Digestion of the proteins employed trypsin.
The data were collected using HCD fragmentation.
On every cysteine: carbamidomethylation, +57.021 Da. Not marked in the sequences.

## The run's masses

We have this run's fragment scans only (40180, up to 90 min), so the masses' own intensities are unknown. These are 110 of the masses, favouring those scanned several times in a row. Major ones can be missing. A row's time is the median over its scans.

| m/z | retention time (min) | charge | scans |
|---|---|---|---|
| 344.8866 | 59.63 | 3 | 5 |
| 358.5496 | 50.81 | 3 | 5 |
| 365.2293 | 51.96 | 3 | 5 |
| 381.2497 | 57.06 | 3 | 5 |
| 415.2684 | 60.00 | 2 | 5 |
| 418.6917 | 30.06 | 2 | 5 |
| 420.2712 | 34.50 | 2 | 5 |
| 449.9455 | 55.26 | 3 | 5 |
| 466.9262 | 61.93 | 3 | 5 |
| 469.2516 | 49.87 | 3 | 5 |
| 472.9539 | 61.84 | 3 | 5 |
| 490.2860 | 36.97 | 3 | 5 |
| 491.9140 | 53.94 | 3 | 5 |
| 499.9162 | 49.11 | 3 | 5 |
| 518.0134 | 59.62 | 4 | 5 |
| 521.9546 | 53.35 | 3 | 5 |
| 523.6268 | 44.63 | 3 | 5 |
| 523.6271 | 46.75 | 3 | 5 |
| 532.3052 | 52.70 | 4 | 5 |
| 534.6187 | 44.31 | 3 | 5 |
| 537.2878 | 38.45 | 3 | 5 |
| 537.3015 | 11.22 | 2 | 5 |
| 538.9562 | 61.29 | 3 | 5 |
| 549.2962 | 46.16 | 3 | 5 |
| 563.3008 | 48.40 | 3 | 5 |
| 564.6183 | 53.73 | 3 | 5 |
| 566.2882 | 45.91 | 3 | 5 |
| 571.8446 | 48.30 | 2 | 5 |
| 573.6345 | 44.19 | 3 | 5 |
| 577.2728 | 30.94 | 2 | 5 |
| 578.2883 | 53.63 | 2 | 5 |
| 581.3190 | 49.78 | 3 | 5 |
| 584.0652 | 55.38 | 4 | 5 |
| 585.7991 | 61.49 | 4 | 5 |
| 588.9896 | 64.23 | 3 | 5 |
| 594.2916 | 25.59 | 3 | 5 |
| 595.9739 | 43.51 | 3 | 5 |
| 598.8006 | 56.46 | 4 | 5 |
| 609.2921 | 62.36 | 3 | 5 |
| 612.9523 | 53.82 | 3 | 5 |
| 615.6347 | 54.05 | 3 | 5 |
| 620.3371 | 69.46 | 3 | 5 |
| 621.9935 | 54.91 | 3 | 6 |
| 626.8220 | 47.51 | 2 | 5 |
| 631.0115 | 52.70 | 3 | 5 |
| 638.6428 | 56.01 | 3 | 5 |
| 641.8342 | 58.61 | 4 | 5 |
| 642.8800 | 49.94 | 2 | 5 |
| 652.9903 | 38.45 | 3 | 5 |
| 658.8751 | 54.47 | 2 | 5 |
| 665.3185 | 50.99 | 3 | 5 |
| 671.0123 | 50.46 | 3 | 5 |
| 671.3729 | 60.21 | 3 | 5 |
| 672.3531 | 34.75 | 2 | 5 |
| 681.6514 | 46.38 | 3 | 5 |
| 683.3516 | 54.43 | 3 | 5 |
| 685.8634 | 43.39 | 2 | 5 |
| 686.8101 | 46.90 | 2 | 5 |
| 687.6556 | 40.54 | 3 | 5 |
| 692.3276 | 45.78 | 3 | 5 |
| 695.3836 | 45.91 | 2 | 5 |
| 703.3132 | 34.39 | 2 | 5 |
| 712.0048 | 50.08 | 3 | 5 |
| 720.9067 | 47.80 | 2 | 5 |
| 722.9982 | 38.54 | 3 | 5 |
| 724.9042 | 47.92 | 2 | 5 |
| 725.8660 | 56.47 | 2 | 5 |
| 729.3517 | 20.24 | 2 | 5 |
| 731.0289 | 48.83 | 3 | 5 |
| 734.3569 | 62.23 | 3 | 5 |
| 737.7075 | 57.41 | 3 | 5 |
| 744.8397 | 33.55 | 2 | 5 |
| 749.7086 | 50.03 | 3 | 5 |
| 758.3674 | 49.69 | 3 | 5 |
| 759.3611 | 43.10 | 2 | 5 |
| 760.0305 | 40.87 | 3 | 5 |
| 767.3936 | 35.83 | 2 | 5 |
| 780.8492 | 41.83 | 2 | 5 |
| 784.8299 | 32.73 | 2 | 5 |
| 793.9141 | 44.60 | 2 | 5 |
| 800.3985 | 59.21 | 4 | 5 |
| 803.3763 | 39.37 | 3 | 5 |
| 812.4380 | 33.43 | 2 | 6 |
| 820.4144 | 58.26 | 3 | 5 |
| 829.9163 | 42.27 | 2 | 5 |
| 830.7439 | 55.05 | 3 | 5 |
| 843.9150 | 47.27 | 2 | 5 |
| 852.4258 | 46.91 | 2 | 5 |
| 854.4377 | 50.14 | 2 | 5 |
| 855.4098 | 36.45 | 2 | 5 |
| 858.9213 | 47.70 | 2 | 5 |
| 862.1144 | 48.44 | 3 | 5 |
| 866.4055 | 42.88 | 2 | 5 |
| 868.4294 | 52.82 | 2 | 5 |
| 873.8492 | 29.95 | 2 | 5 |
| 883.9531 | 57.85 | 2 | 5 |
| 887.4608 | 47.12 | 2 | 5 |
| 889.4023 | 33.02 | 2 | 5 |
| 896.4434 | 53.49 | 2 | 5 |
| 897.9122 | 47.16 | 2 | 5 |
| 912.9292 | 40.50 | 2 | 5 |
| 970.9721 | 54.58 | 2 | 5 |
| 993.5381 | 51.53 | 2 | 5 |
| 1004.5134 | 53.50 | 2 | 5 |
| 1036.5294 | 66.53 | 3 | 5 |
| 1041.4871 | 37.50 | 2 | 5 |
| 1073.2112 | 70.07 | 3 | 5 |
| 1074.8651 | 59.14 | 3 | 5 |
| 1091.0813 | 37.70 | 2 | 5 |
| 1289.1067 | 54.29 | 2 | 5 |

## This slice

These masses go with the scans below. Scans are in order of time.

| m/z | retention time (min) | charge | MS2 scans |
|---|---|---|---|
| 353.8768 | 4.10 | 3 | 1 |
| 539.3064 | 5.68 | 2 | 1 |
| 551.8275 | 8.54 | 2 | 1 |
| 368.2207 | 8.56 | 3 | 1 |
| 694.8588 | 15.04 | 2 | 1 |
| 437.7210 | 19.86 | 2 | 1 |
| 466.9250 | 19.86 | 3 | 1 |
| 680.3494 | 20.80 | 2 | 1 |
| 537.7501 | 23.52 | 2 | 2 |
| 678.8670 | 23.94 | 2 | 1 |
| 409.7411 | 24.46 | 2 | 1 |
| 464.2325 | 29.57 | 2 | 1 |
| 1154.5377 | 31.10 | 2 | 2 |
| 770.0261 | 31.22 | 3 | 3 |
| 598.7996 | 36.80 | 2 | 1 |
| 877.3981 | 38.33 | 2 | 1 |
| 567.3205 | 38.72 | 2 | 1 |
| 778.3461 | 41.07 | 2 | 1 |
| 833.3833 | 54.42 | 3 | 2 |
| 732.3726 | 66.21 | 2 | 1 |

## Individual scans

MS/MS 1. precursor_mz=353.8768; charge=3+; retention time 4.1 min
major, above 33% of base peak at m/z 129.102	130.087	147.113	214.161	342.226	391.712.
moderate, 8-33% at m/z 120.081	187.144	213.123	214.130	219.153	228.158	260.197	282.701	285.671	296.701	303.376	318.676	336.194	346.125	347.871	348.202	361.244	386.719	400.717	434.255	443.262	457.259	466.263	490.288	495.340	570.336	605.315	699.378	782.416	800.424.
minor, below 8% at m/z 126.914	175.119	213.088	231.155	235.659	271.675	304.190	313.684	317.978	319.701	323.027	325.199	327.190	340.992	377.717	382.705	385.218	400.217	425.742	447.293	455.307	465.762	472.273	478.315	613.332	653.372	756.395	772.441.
Candidates, best first:
1. RGKLDETLK - firm
Peak assignments: 129.10 [y1-H2O+], 130.09 [y1-NH3+], 147.11 [y1+], 214.13 [b2+], 219.15 [b4-H2O++], 228.16 [b4++], 260.20 [y2+], 285.67 [b5++], 325.20 [b3-NH3+], 342.23 [b3+], 346.13 [int. DET], 347.87 [prec-H2O+++], 348.20 [prec-NH3+++], 361.24 [y3+], 391.71 [b7-H2O++], 400.72 [b7++], 455.31 [b4+], 457.26 [b8++], 472.27 [y4-H2O+], 490.29 [y4+], 570.34 [b5+], 605.32 [y5+], 699.38 [b6+], 782.42 [b7-H2O+], 800.42 [b7+]

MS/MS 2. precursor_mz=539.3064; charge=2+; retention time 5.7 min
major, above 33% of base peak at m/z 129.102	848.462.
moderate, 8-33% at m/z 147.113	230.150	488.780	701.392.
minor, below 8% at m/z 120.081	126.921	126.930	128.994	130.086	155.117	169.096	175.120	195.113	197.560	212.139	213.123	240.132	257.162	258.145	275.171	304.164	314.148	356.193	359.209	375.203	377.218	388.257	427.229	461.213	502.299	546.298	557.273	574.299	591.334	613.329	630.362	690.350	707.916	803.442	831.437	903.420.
Candidates, best first:
1. TKFAQNIQK - firm
Peak assignments: 120.08 [F immonium], 129.10 [y1-H2O+], 130.09 [y1-NH3+], 147.11 [y1+], 212.14 [b2-H2O+], 213.12 [b2-NH3+], 230.15 [b2+], 257.16 [y2-H2O+], 258.15 [y2-NH3+], 275.17 [y2+], 314.15 [int. AQN], 356.19 [int. QNI], 359.21 [b3-H2O+], 377.22 [b3+], 388.26 [y3+], 427.23 [int. AQNI], 461.21 [int. FAQN], 488.78 [y8++], 502.30 [y4+], 613.33 [y5-NH3+], 630.36 [y5+], 690.35 [b6+], 701.39 [y6+], 803.44 [b7+], 831.44 [y7-NH3+], 848.46 [y7+]

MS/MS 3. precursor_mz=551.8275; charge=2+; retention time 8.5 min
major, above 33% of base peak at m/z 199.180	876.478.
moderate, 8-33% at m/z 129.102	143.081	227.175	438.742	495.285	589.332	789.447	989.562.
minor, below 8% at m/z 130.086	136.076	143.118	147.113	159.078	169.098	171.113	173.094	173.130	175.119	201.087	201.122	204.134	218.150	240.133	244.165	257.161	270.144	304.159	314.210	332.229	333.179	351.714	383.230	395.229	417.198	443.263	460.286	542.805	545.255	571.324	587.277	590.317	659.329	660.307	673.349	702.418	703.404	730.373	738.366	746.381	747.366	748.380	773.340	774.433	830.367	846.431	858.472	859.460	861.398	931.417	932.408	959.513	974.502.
Candidates, best first:
1. IISSLEQKGK - firm
Peak assignments: 129.10 [y1-H2O+], 130.09 [y1-NH3+], 147.11 [y1+], 173.13 [int. IS-CO], 199.18 [a2+], 201.12 [int. IS], 204.13 [y2+], 227.18 [b2+], 257.16 [int. QK], 314.21 [b3+], 332.23 [y3+], 351.71 [y6++], 383.23 [b4-H2O+], 395.23 [y7++], 417.20 [int. SSLE], 438.74 [y8++], 443.26 [y4-NH3+], 460.29 [y4+], 495.29 [y9++], 571.32 [y5-H2O+], 589.33 [y5+], 702.42 [y6+], 789.45 [y7+], 858.47 [y8-H2O+], 859.46 [y8-NH3+], 876.48 [y8+], 989.56 [y9+]

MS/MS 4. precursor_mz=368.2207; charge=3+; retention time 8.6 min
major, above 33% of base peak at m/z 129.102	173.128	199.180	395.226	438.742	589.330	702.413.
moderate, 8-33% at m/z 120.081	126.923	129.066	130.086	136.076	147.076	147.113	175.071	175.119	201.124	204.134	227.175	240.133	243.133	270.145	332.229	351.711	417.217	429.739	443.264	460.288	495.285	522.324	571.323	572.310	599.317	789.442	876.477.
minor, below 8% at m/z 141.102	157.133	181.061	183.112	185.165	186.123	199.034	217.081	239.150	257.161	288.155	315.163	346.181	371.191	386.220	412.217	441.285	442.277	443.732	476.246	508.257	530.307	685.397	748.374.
The same neutral mass as scan 3, at another charge and at about the same time. Shared peaks include that scan's y5+, y6+, y6++, y7+, y7++, y8+, y8++ and y9++.
Candidates, best first:
1. IISSLEQKGK - firm
Peak assignments: 129.10 [y1-H2O+], 130.09 [y1-NH3+], 147.08 [int. SS-CO], 147.11 [y1+], 173.13 [int. IS-CO], 175.07 [int. SS], 183.11 [int. IS-H2O], 186.12 [y2-H2O+], 199.18 [a2+], 201.12 [int. IS], 204.13 [y2+], 227.18 [b2+], 243.13 [int. LE], 257.16 [int. QK], 270.15 [int. ISS-H2O], 288.16 [int. ISS], 332.23 [y3+], 351.71 [y6++], 371.19 [int. LEQ], 386.22 [y7-H2O++], 395.23 [y7++], 429.74 [y8-H2O++], 438.74 [y8++], 442.28 [y4-H2O+], 443.26 [y4-NH3+], 460.29 [y4+], 495.29 [y9++], 571.32 [y5-H2O+], 589.33 [y5+], 702.41 [y6+], 789.44 [y7+], 876.48 [y8+]

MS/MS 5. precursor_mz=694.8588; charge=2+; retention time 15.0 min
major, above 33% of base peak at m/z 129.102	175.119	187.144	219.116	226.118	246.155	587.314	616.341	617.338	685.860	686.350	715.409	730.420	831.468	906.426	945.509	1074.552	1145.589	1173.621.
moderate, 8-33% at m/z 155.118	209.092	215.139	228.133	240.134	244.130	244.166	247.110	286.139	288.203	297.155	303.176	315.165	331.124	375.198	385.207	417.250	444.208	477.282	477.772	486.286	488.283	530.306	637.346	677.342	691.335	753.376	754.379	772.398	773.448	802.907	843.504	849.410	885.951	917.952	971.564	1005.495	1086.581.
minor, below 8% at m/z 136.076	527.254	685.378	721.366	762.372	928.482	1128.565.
Candidates, best first:
1. DKAENTLSNLQR - firm
Peak assignments: 175.12 [y1+], 187.14 [int. TL-CO], 215.14 [int. TL], 226.12 [b2-H2O+], 228.13 [int. NL], 244.13 [b2+], 297.16 [b3-H2O+], 303.18 [y2+], 315.17 [b3+], 444.21 [b4+], 530.31 [y4+], 617.34 [y5+], 637.35 [y11++], 685.86 [prec-H2O++], 686.35 [prec-NH3++], 730.42 [y6+], 754.38 [b7-H2O+], 831.47 [y7+], 928.48 [y8-NH3+], 945.51 [y8+], 1074.55 [y9+], 1128.57 [y10-NH3+], 1145.59 [y10+]

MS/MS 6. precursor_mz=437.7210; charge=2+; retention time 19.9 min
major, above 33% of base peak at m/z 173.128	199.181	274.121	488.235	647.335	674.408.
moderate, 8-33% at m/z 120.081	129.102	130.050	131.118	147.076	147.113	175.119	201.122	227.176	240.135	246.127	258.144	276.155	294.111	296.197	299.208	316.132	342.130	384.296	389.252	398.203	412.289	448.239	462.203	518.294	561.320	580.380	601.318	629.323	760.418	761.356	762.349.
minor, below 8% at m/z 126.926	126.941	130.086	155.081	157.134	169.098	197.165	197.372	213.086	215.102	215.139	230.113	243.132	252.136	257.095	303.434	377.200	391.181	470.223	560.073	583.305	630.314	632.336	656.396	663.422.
Candidates, best first:
1. LCLPDEK - tentative
2. LCIPDEK - tentative
Mass alone cannot separate the I and L versions.
Peak assignments, assuming the first: 129.10 [y1-H2O+], 130.09 [y1-NH3+], 147.11 [y1+], 246.13 [a2+], 258.14 [y2-H2O+], 274.12 [b2+], 276.16 [y2+], 342.13 [int. PDE], 391.18 [y3+], 470.22 [y4-H2O+], 488.24 [y4+], 583.31 [y5-H2O+], 601.32 [y5+], 761.36 [y6+]

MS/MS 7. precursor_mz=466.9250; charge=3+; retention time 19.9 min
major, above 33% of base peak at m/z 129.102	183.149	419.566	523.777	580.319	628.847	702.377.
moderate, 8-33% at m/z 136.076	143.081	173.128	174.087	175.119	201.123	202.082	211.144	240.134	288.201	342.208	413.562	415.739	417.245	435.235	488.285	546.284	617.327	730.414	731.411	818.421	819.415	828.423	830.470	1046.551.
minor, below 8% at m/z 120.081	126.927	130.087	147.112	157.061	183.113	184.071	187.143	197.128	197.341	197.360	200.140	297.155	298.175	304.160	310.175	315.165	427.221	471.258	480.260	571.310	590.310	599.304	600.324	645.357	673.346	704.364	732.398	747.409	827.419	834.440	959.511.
Candidates, best first:
1. AAPLSEKGVELER - firm
Peak assignments: 143.08 [b2+], 173.13 [int. LS-CO], 175.12 [y1+], 183.11 [int. LS-H2O], 183.15 [int. PL-CO], 201.12 [int. LS], 211.14 [int. PL], 240.13 [b3+], 297.16 [int. EKG-H2O], 298.18 [int. PLS], 304.16 [y2+], 315.17 [int. EKG], 415.74 [y7++], 417.25 [y3+], 419.57 [y11+++], 427.22 [int. PLSE], 471.26 [y8-H2O++], 480.26 [y8++], 523.78 [y9++], 546.28 [y4+], 571.31 [y10-H2O++], 580.32 [y10++], 628.85 [y11++], 645.36 [y5+], 702.38 [y6+], 830.47 [y7+], 959.51 [y8+], 1046.55 [y9+]

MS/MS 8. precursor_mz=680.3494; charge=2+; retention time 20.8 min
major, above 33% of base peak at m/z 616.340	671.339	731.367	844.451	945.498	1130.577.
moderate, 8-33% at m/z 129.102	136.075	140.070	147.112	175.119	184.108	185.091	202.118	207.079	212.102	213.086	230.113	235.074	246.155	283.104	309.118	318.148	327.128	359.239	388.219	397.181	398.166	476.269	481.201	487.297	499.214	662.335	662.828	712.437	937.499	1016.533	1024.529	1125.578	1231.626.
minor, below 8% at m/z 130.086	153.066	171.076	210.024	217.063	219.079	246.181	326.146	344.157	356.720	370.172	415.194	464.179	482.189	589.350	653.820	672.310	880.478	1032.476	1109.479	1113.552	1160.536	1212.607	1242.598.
Candidates, best first:
1. QTNATLDEQLAR - firm
Peak assignments: 175.12 [y1+], 202.12 [a2+], 212.10 [b2-H2O+], 213.09 [b2-NH3+], 230.11 [b2+], 246.16 [y2+], 326.15 [b3-H2O+], 327.13 [b3-NH3+], 344.16 [b3+], 359.24 [y3+], 397.18 [b4-H2O+], 398.17 [b4-NH3+], 415.19 [b4+], 487.30 [y4+], 499.21 [b5-NH3+], 616.34 [y5+], 671.34 [prec-H2O++], 731.37 [y6+], 844.45 [y7+], 945.50 [y8+], 1016.53 [y9+], 1113.55 [y10-NH3+], 1130.58 [y10+], 1231.63 [y11+]

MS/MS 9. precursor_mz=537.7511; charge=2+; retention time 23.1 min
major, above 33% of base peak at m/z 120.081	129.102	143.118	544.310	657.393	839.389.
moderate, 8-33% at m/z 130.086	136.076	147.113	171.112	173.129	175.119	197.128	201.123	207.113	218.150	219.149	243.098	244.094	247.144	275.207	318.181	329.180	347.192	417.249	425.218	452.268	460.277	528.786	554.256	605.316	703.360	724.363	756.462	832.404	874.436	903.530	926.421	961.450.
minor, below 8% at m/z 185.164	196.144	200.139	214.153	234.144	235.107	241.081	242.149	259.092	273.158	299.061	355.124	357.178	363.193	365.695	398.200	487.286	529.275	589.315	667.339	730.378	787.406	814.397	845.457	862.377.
Candidates, best first:
1. [Acetyl]-AEENELEAK - firm
Peak assignments: 129.10 [y1-H2O+], 130.09 [y1-NH3+], 147.11 [y1+], 200.14 [y2-H2O+], 201.12 [y2-NH3+], 218.15 [y2+], 243.10 [b2+], 329.18 [y3-H2O+], 347.19 [y3+], 460.28 [y4+], 589.32 [y5+], 703.36 [y6+], 814.40 [y7-H2O+], 832.40 [y7+], 961.45 [y8+]
Further peaks fit a co-eluting peptide: AVFVIGPDKK [z=2] - 171.11 [b2+], 275.21 [y2+], 318.18 [b3+], 417.25 [b4+], 487.29 [y4+], 544.31 [y5+], 657.39 [y6+], 756.46 [y7+], 903.53 [y8+]

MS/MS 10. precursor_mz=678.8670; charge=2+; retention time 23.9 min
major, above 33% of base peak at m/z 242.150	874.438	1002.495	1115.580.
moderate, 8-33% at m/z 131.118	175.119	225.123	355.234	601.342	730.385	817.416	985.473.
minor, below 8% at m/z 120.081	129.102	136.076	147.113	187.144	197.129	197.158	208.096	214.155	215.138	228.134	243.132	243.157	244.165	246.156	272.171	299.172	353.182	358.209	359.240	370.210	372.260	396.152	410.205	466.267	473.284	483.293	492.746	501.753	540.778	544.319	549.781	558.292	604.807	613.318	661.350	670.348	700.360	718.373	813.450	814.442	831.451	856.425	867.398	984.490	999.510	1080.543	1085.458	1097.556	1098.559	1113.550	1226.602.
Candidates, best first:
1. LQLQGSEGANIAR - firm
Peak assignments: 175.12 [y1+], 214.16 [a2+], 225.12 [b2-NH3+], 228.13 [int. NI], 242.15 [b2+], 246.16 [y2+], 299.17 [int. LQG], 355.23 [b3+], 359.24 [y3+], 370.21 [int. QLQ], 466.27 [b4-NH3+], 473.28 [y4+], 483.29 [b4+], 492.75 [y10-H2O++], 501.75 [y10++], 544.32 [y5+], 549.78 [y11-NH3++], 558.29 [y11++], 601.34 [y6+], 613.32 [y12-H2O++], 670.35 [prec-NH3++], 730.39 [y7+], 817.42 [y8+], 856.43 [y9-H2O+], 874.44 [y9+], 984.49 [y10-H2O+], 985.47 [y10-NH3+], 1002.50 [y10+], 1098.56 [y11-NH3+], 1115.58 [y11+], 1226.60 [y12-NH3+]

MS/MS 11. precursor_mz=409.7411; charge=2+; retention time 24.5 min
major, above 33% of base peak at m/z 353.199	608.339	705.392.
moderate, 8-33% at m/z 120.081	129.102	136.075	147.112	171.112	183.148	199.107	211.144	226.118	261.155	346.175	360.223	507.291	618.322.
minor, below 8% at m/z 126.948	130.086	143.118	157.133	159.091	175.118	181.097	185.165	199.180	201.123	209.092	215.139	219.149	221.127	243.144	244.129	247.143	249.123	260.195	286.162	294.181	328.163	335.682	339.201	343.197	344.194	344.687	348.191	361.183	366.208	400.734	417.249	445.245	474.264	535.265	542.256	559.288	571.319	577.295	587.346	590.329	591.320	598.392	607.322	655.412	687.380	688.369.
Candidates, best first:
1. LPAYNIK - fair
Peak assignments: 129.10 [y1-H2O+], 130.09 [y1-NH3+], 136.08 [Y immonium], 147.11 [y1+], 183.15 [a2+], 211.14 [b2+], 260.20 [y2+], 344.69 [y6-NH3++], 353.20 [y6++], 400.73 [prec-H2O++], 417.25 [a4+], 445.25 [b4+], 542.26 [b5-NH3+], 559.29 [b5+], 608.34 [y5+], 688.37 [y6-NH3+], 705.39 [y6+]

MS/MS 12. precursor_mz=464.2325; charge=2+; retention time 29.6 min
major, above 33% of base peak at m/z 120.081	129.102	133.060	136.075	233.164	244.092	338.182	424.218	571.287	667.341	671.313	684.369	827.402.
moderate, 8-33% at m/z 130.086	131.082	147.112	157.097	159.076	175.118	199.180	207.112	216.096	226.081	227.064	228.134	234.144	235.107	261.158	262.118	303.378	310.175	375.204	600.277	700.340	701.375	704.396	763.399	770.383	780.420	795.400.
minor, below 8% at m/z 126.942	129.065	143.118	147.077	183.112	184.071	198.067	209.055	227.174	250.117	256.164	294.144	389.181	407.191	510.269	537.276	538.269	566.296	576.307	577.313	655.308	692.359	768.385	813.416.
Candidates, best first:
1. DQLFNYK - good
Peak assignments: 120.08 [F immonium], 129.10 [y1-H2O+], 130.09 [y1-NH3+], 136.08 [Y immonium], 147.11 [y1+], 216.10 [a2+], 226.08 [b2-H2O+], 227.06 [b2-NH3+], 233.16 [int. LF-CO], 244.09 [b2+], 261.16 [int. LF], 262.12 [int. FN], 310.18 [y2+], 375.20 [int. LFN], 407.19 [y3-NH3+], 424.22 [y3+], 571.29 [y4+], 600.28 [b5-H2O+], 667.34 [y5-NH3+], 684.37 [y5+], 795.40 [y6-NH3+]

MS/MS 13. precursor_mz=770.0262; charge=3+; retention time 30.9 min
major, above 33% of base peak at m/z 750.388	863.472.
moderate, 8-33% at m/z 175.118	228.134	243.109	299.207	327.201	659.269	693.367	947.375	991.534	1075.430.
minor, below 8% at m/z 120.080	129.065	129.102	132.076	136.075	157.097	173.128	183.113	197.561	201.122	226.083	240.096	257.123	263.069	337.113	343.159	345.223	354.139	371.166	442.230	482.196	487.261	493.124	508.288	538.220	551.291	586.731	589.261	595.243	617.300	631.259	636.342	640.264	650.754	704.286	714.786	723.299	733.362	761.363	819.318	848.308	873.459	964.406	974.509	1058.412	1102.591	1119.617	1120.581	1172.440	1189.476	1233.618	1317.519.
Candidates, best first:
1. VGAVDM[Oxidation]DDQQNQQIGGQYGIR - fair
2. VGAVDM[Oxidation]DDQQNQQLGGQYGIR - speculative
Mass alone cannot separate the I and L versions.
Peak assignments, assuming the first: 129.07 [int. GA], 129.10 [a2+], 136.08 [Y immonium], 157.10 [b2+], 175.12 [y1+], 228.13 [b3+], 243.11 [int. QN], 257.12 [int. QQ], 263.07 [int. DM[Oxidation]], 299.21 [a4+], 327.20 [b4+], 343.16 [int. GAVD], 345.22 [y3+], 371.17 [int. QQN], 442.23 [b5+], 493.12 [int. DM[Oxidation]DD], 508.29 [y4+], 589.26 [b6+], 636.34 [y5+], 693.37 [y6+], 704.29 [b7+], 733.36 [y7-NH3+], 750.39 [y7+], 819.32 [b8+], 863.47 [y8+], 947.38 [b9+], 974.51 [y9-NH3+], 991.53 [y9+], 1058.41 [b10-NH3+], 1075.43 [b10+], 1172.44 [b11-NH3+], 1189.48 [b11+], 1233.62 [y11+], 1317.52 [b12+]

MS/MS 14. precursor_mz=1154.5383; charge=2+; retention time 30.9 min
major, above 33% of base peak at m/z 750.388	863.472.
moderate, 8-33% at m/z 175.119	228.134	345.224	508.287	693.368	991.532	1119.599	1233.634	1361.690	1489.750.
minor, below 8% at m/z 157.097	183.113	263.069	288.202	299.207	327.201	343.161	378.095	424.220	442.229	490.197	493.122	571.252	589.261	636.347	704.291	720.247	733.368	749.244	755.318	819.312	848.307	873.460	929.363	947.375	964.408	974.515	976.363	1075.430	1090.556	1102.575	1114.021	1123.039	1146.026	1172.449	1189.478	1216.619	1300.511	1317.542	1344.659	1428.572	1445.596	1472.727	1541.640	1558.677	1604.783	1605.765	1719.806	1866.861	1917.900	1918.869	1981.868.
Candidates, best first:
1. VGAVDM[Oxidation]DDQQNQQIGGQYGIR - fair
2. VGAVDM[Oxidation]DDQQNQQLGGQYGIR - speculative
Mass alone cannot separate the I and L versions.
Peak assignments, assuming the first: 157.10 [b2+], 175.12 [y1+], 228.13 [b3+], 263.07 [int. DM[Oxidation]], 288.20 [y2+], 299.21 [a4+], 327.20 [b4+], 343.16 [int. GAVD], 345.22 [y3+], 378.10 [int. DM[Oxidation]D], 424.22 [b5-H2O+], 442.23 [b5+], 493.12 [int. DM[Oxidation]DD], 508.29 [y4+], 571.25 [b6-H2O+], 589.26 [b6+], 636.35 [y5+], 693.37 [y6+], 704.29 [b7+], 733.37 [y7-NH3+], 750.39 [y7+], 755.32 [b8-CH4SO+], 819.31 [b8+], 863.47 [y8+], 929.36 [b9-H2O+], 947.38 [b9+], 991.53 [y9+], 1075.43 [b10+], 1119.60 [y10+], 1146.03 [prec-NH3++], 1172.45 [b11-NH3+], 1189.48 [b11+], 1233.63 [y11+], 1300.51 [b12-NH3+], 1317.54 [b12+], 1344.66 [y12-NH3+], 1361.69 [y12+], 1428.57 [b13-NH3+], 1445.60 [b13+], 1472.73 [y13-NH3+], 1489.75 [y13+], 1541.64 [b14-NH3+], 1558.68 [b14+], 1604.78 [y14+], 1719.81 [y15+], 1981.87 [y17+]

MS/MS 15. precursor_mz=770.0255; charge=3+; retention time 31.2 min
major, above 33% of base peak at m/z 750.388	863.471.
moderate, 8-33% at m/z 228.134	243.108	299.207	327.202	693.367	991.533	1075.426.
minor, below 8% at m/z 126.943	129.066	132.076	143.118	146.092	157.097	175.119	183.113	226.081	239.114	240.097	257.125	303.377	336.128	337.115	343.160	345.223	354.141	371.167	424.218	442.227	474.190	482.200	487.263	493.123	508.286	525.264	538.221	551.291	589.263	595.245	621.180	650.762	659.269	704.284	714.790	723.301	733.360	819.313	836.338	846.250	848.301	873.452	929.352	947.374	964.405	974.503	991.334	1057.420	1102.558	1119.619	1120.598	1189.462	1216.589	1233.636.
Candidates, best first:
1. VGAVDM[Oxidation]DDQQNQQIGGQYGIR - fair
2. VGAVDM[Oxidation]DDQQNQQLGGQYGIR - speculative
Mass alone cannot separate the I and L versions.
Peak assignments, assuming the first: 129.07 [int. GA], 157.10 [b2+], 175.12 [y1+], 228.13 [b3+], 243.11 [int. QN], 257.13 [int. QQ], 299.21 [a4+], 327.20 [b4+], 343.16 [int. GAVD], 345.22 [y3+], 371.17 [int. QQN], 424.22 [b5-H2O+], 442.23 [b5+], 493.12 [int. DM[Oxidation]DD], 508.29 [y4+], 525.26 [b6-CH4SO+], 589.26 [b6+], 693.37 [y6+], 704.28 [b7+], 733.36 [y7-NH3+], 750.39 [y7+], 819.31 [b8+], 863.47 [y8+], 947.37 [b9+], 974.50 [y9-NH3+], 991.53 [y9+], 1057.42 [b10-H2O+], 1075.43 [b10+], 1102.56 [y10-NH3+], 1233.64 [y11+]

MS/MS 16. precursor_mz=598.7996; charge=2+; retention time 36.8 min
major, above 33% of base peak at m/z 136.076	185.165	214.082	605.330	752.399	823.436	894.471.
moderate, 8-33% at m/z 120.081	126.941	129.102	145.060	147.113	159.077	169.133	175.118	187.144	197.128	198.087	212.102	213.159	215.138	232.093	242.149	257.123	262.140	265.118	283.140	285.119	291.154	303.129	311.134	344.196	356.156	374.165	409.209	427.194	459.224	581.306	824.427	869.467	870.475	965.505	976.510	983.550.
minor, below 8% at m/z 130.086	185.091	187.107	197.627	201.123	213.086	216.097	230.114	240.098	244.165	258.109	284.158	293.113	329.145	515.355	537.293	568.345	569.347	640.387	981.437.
Candidates, best first:
1. SGSAAAFPVFDK - firm
Peak assignments: 120.08 [F immonium], 129.10 [y1-H2O+], 130.09 [y1-NH3+], 145.06 [b2+], 147.11 [y1+], 159.08 [int. SA], 169.13 [int. PV-CO], 197.13 [int. PV], 198.09 [int. GSA-H2O], 212.10 [int. SAA-H2O], 214.08 [b3-H2O+], 216.10 [int. GSA], 230.11 [int. SAA], 232.09 [b3+], 262.14 [y2+], 285.12 [b4-H2O+], 303.13 [b4+], 344.20 [int. FPV], 356.16 [b5-H2O+], 374.17 [b5+], 409.21 [y3+], 427.19 [b6-H2O+], 459.22 [int. PVFD], 605.33 [y5+], 752.40 [y6+], 823.44 [y7+], 894.47 [y8+], 965.51 [y9+]

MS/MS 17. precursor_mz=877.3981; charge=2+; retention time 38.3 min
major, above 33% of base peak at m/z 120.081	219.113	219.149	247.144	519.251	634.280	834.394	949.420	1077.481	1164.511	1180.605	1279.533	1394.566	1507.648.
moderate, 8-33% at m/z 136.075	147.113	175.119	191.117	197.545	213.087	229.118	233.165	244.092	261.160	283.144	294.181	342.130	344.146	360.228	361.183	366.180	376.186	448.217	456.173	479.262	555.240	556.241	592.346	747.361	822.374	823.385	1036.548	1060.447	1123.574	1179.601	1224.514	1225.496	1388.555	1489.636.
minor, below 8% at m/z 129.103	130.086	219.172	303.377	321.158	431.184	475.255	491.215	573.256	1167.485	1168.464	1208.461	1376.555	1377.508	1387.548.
Candidates, best first:
1. VFLDDSQDSLDASGER - firm
Peak assignments: 120.08 [F immonium], 175.12 [y1+], 219.15 [a2+], 229.12 [int. LD], 233.17 [int. FL-CO], 244.09 [int. QD], 247.14 [b2+], 261.16 [int. FL], 344.15 [int. LDD], 360.23 [b3+], 361.18 [y3+], 376.19 [int. FLD], 431.18 [y4-NH3+], 448.22 [y4+], 475.26 [b4+], 491.22 [int. FLDD], 519.25 [y5+], 634.28 [y6+], 747.36 [y7+], 834.39 [y8+], 949.42 [y9+], 1060.45 [y10-NH3+], 1077.48 [y10+], 1164.51 [y11+], 1279.53 [y12+], 1376.56 [y13-H2O+], 1394.57 [y13+], 1489.64 [y14-H2O+], 1507.65 [y14+]

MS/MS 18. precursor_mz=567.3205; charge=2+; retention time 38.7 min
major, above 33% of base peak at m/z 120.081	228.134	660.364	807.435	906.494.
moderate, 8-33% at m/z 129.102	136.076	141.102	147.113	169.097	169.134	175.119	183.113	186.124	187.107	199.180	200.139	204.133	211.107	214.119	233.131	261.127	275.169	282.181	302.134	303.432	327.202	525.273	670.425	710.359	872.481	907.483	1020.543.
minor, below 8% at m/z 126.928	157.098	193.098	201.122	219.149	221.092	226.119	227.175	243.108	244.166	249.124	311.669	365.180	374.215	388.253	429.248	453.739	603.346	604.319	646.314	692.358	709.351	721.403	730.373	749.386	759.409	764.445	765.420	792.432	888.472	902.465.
Candidates, best first:
1. LNVFGTNLAGK - firm
Peak assignments: 120.08 [F immonium], 129.10 [y1-H2O+], 147.11 [y1+], 186.12 [y2-H2O+], 187.11 [y2-NH3+], 200.14 [a2+], 204.13 [y2+], 211.11 [b2-NH3+], 214.12 [int. NV], 228.13 [b2+], 275.17 [y3+], 327.20 [b3+], 388.25 [y4+], 603.35 [y6+], 660.36 [y7+], 807.44 [y8+], 906.49 [y9+], 1020.54 [y10+]

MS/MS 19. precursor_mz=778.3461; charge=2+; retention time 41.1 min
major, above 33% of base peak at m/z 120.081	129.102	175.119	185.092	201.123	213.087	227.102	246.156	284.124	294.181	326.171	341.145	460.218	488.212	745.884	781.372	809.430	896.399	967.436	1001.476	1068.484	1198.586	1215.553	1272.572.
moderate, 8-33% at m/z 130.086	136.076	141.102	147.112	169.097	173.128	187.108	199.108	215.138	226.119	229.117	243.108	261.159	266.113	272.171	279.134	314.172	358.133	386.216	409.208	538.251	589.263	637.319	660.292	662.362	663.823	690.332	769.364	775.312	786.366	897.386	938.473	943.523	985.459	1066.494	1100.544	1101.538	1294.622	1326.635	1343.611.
Candidates, best first:
1. DPAGFTADGSVEDFK - firm
Peak assignments: 120.08 [F immonium], 129.10 [y1-H2O+], 130.09 [y1-NH3+], 141.10 [int. PA-CO], 147.11 [y1+], 169.10 [int. PA], 185.09 [a2+], 187.11 [int. SV], 201.12 [int. VE-CO], 213.09 [b2+], 226.12 [int. PAG], 229.12 [int. VE], 266.11 [b3-H2O+], 284.12 [b3+], 294.18 [y2+], 341.15 [b4+], 409.21 [y3+], 460.22 [a5+], 488.21 [b5+], 538.25 [y4+], 589.26 [b6+], 637.32 [y5+], 660.29 [b7+], 781.37 [y7+], 896.40 [y8+], 967.44 [y9+], 1068.48 [y10+], 1215.55 [y11+], 1272.57 [y12+], 1343.61 [y13+]

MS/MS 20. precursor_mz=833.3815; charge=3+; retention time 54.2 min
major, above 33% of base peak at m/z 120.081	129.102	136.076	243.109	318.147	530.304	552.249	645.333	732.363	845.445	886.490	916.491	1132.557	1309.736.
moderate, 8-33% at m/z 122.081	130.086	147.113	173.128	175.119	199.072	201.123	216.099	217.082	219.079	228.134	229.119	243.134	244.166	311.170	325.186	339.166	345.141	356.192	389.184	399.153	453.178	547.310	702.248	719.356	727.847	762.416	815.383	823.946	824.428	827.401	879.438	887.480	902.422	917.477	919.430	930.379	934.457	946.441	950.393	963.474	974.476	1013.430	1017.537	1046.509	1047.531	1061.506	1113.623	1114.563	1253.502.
Candidates, best first:
1. M[Oxidation]AVAYPDADTSDIDTAISN[Deamidated]LNQR - firm
Peak assignments: 136.08 [Y immonium], 175.12 [y1+], 219.08 [b2+], 318.15 [b3+], 325.19 [b4-CH4SO+], 356.19 [int. LNQ], 389.18 [b4+], 399.15 [int. PDAD], 530.30 [y4+], 552.25 [b5+], 645.33 [y5+], 732.36 [y6+], 845.45 [y7+], 916.49 [y8+], 950.39 [b9+], 1017.54 [y9+], 1114.56 [y10-H2O+], 1132.56 [y10+], 1253.50 [b12+]

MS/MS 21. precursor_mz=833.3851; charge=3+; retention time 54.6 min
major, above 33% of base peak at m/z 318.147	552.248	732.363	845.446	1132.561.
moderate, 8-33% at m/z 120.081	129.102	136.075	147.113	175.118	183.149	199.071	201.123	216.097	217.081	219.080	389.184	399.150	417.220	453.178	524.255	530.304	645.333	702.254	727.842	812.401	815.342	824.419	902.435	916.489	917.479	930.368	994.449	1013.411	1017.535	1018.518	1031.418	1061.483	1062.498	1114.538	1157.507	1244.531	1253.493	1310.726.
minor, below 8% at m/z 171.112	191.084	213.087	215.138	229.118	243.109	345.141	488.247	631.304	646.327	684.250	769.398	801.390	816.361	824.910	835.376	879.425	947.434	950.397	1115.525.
The same precursor as scan 20 and at about the same time. Shared peaks include scan 20's y1+, y4+, y5+, y6+, y7+, y8+, y9+ and y10+.
Candidates, best first:
1. M[Oxidation]AVAYPDADTSDIDTAISN[Deamidated]LNQR - firm
Peak assignments: 136.08 [Y immonium], 171.11 [int. AV], 175.12 [y1+], 191.08 [a2+], 199.07 [int. DT-H2O], 201.12 [int. IS], 213.09 [int. PD], 217.08 [int. DT], 219.08 [b2+], 229.12 [int. DI], 243.11 [int. NQ], 318.15 [b3+], 389.18 [b4+], 399.15 [int. PDAD], 417.22 [y3+], 488.25 [b5-CH4SO+], 524.26 [a5+], 530.30 [y4+], 552.25 [b5+], 645.33 [y5+], 732.36 [y6+], 835.38 [b8+], 845.45 [y7+], 916.49 [y8+], 950.40 [b9+], 1017.54 [y9+], 1114.54 [y10-H2O+], 1115.53 [y10-NH3+], 1132.56 [y10+], 1253.49 [b12+]

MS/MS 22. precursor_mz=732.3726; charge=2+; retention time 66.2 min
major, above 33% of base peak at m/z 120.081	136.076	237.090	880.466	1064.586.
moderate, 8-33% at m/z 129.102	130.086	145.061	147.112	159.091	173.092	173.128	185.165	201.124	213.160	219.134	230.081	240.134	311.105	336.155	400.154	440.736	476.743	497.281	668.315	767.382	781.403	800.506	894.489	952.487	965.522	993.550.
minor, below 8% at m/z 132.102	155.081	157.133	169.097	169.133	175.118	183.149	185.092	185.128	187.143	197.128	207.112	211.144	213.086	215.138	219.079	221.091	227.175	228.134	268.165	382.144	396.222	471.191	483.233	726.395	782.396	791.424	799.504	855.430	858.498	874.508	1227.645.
Candidates, best first:
1. VPAAGWGQILAYM[Oxidation]A - firm
Peak assignments: 136.08 [Y immonium], 157.13 [int. LA-CO], 159.09 [W immonium], 169.10 [int. PA], 169.13 [a2+], 173.09 [y2-CH4SO+], 185.13 [int. LA], 197.13 [b2+], 219.08 [y2-H2O+], 227.18 [int. IL], 237.09 [y2+], 240.13 [int. PAA], 268.17 [b3+], 311.11 [int. YM[Oxidation]], 336.16 [y3-CH4SO+], 382.14 [y3-H2O+], 396.22 [b5+], 400.15 [y3+], 471.19 [y4+], 483.23 [int. PAAGW], 767.38 [b8+], 880.47 [b9+], 993.55 [b10+], 1064.59 [b11+], 1227.65 [b12+]

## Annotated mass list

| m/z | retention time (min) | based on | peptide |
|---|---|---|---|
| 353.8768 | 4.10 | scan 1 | RGKLDETLK |
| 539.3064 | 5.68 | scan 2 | TKFAQNIQK |
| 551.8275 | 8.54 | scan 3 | IISSLEQKGK |
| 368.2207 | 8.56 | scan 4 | IISSLEQKGK |
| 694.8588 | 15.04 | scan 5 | DKAENTLSNLQR |
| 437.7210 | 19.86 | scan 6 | LCLPDEK (I or L uncertain) |
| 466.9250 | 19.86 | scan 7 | AAPLSEKGVELER |
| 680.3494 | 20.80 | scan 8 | QTNATLDEQLAR |
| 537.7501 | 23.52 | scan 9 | [Acetyl]-AEENELEAK |
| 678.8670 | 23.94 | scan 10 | LQLQGSEGANIAR |
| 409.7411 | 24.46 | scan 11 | LPAYNIK (uncertain) |
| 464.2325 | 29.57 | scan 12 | DQLFNYK |
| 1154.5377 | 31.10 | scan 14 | VGAVDM[Oxidation]DDQQNQQIGGQYGIR (I or L uncertain) |
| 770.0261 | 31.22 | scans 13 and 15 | VGAVDM[Oxidation]DDQQNQQIGGQYGIR (I or L uncertain) |
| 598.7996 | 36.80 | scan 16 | SGSAAAFPVFDK |
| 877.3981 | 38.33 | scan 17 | VFLDDSQDSLDASGER |
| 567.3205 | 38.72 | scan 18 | LNVFGTNLAGK |
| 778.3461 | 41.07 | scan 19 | DPAGFTADGSVEDFK |
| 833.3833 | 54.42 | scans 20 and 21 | M[Oxidation]AVAYPDADTSDIDTAISN[Deamidated]LNQR |
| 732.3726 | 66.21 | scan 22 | VPAAGWGQILAYM[Oxidation]A |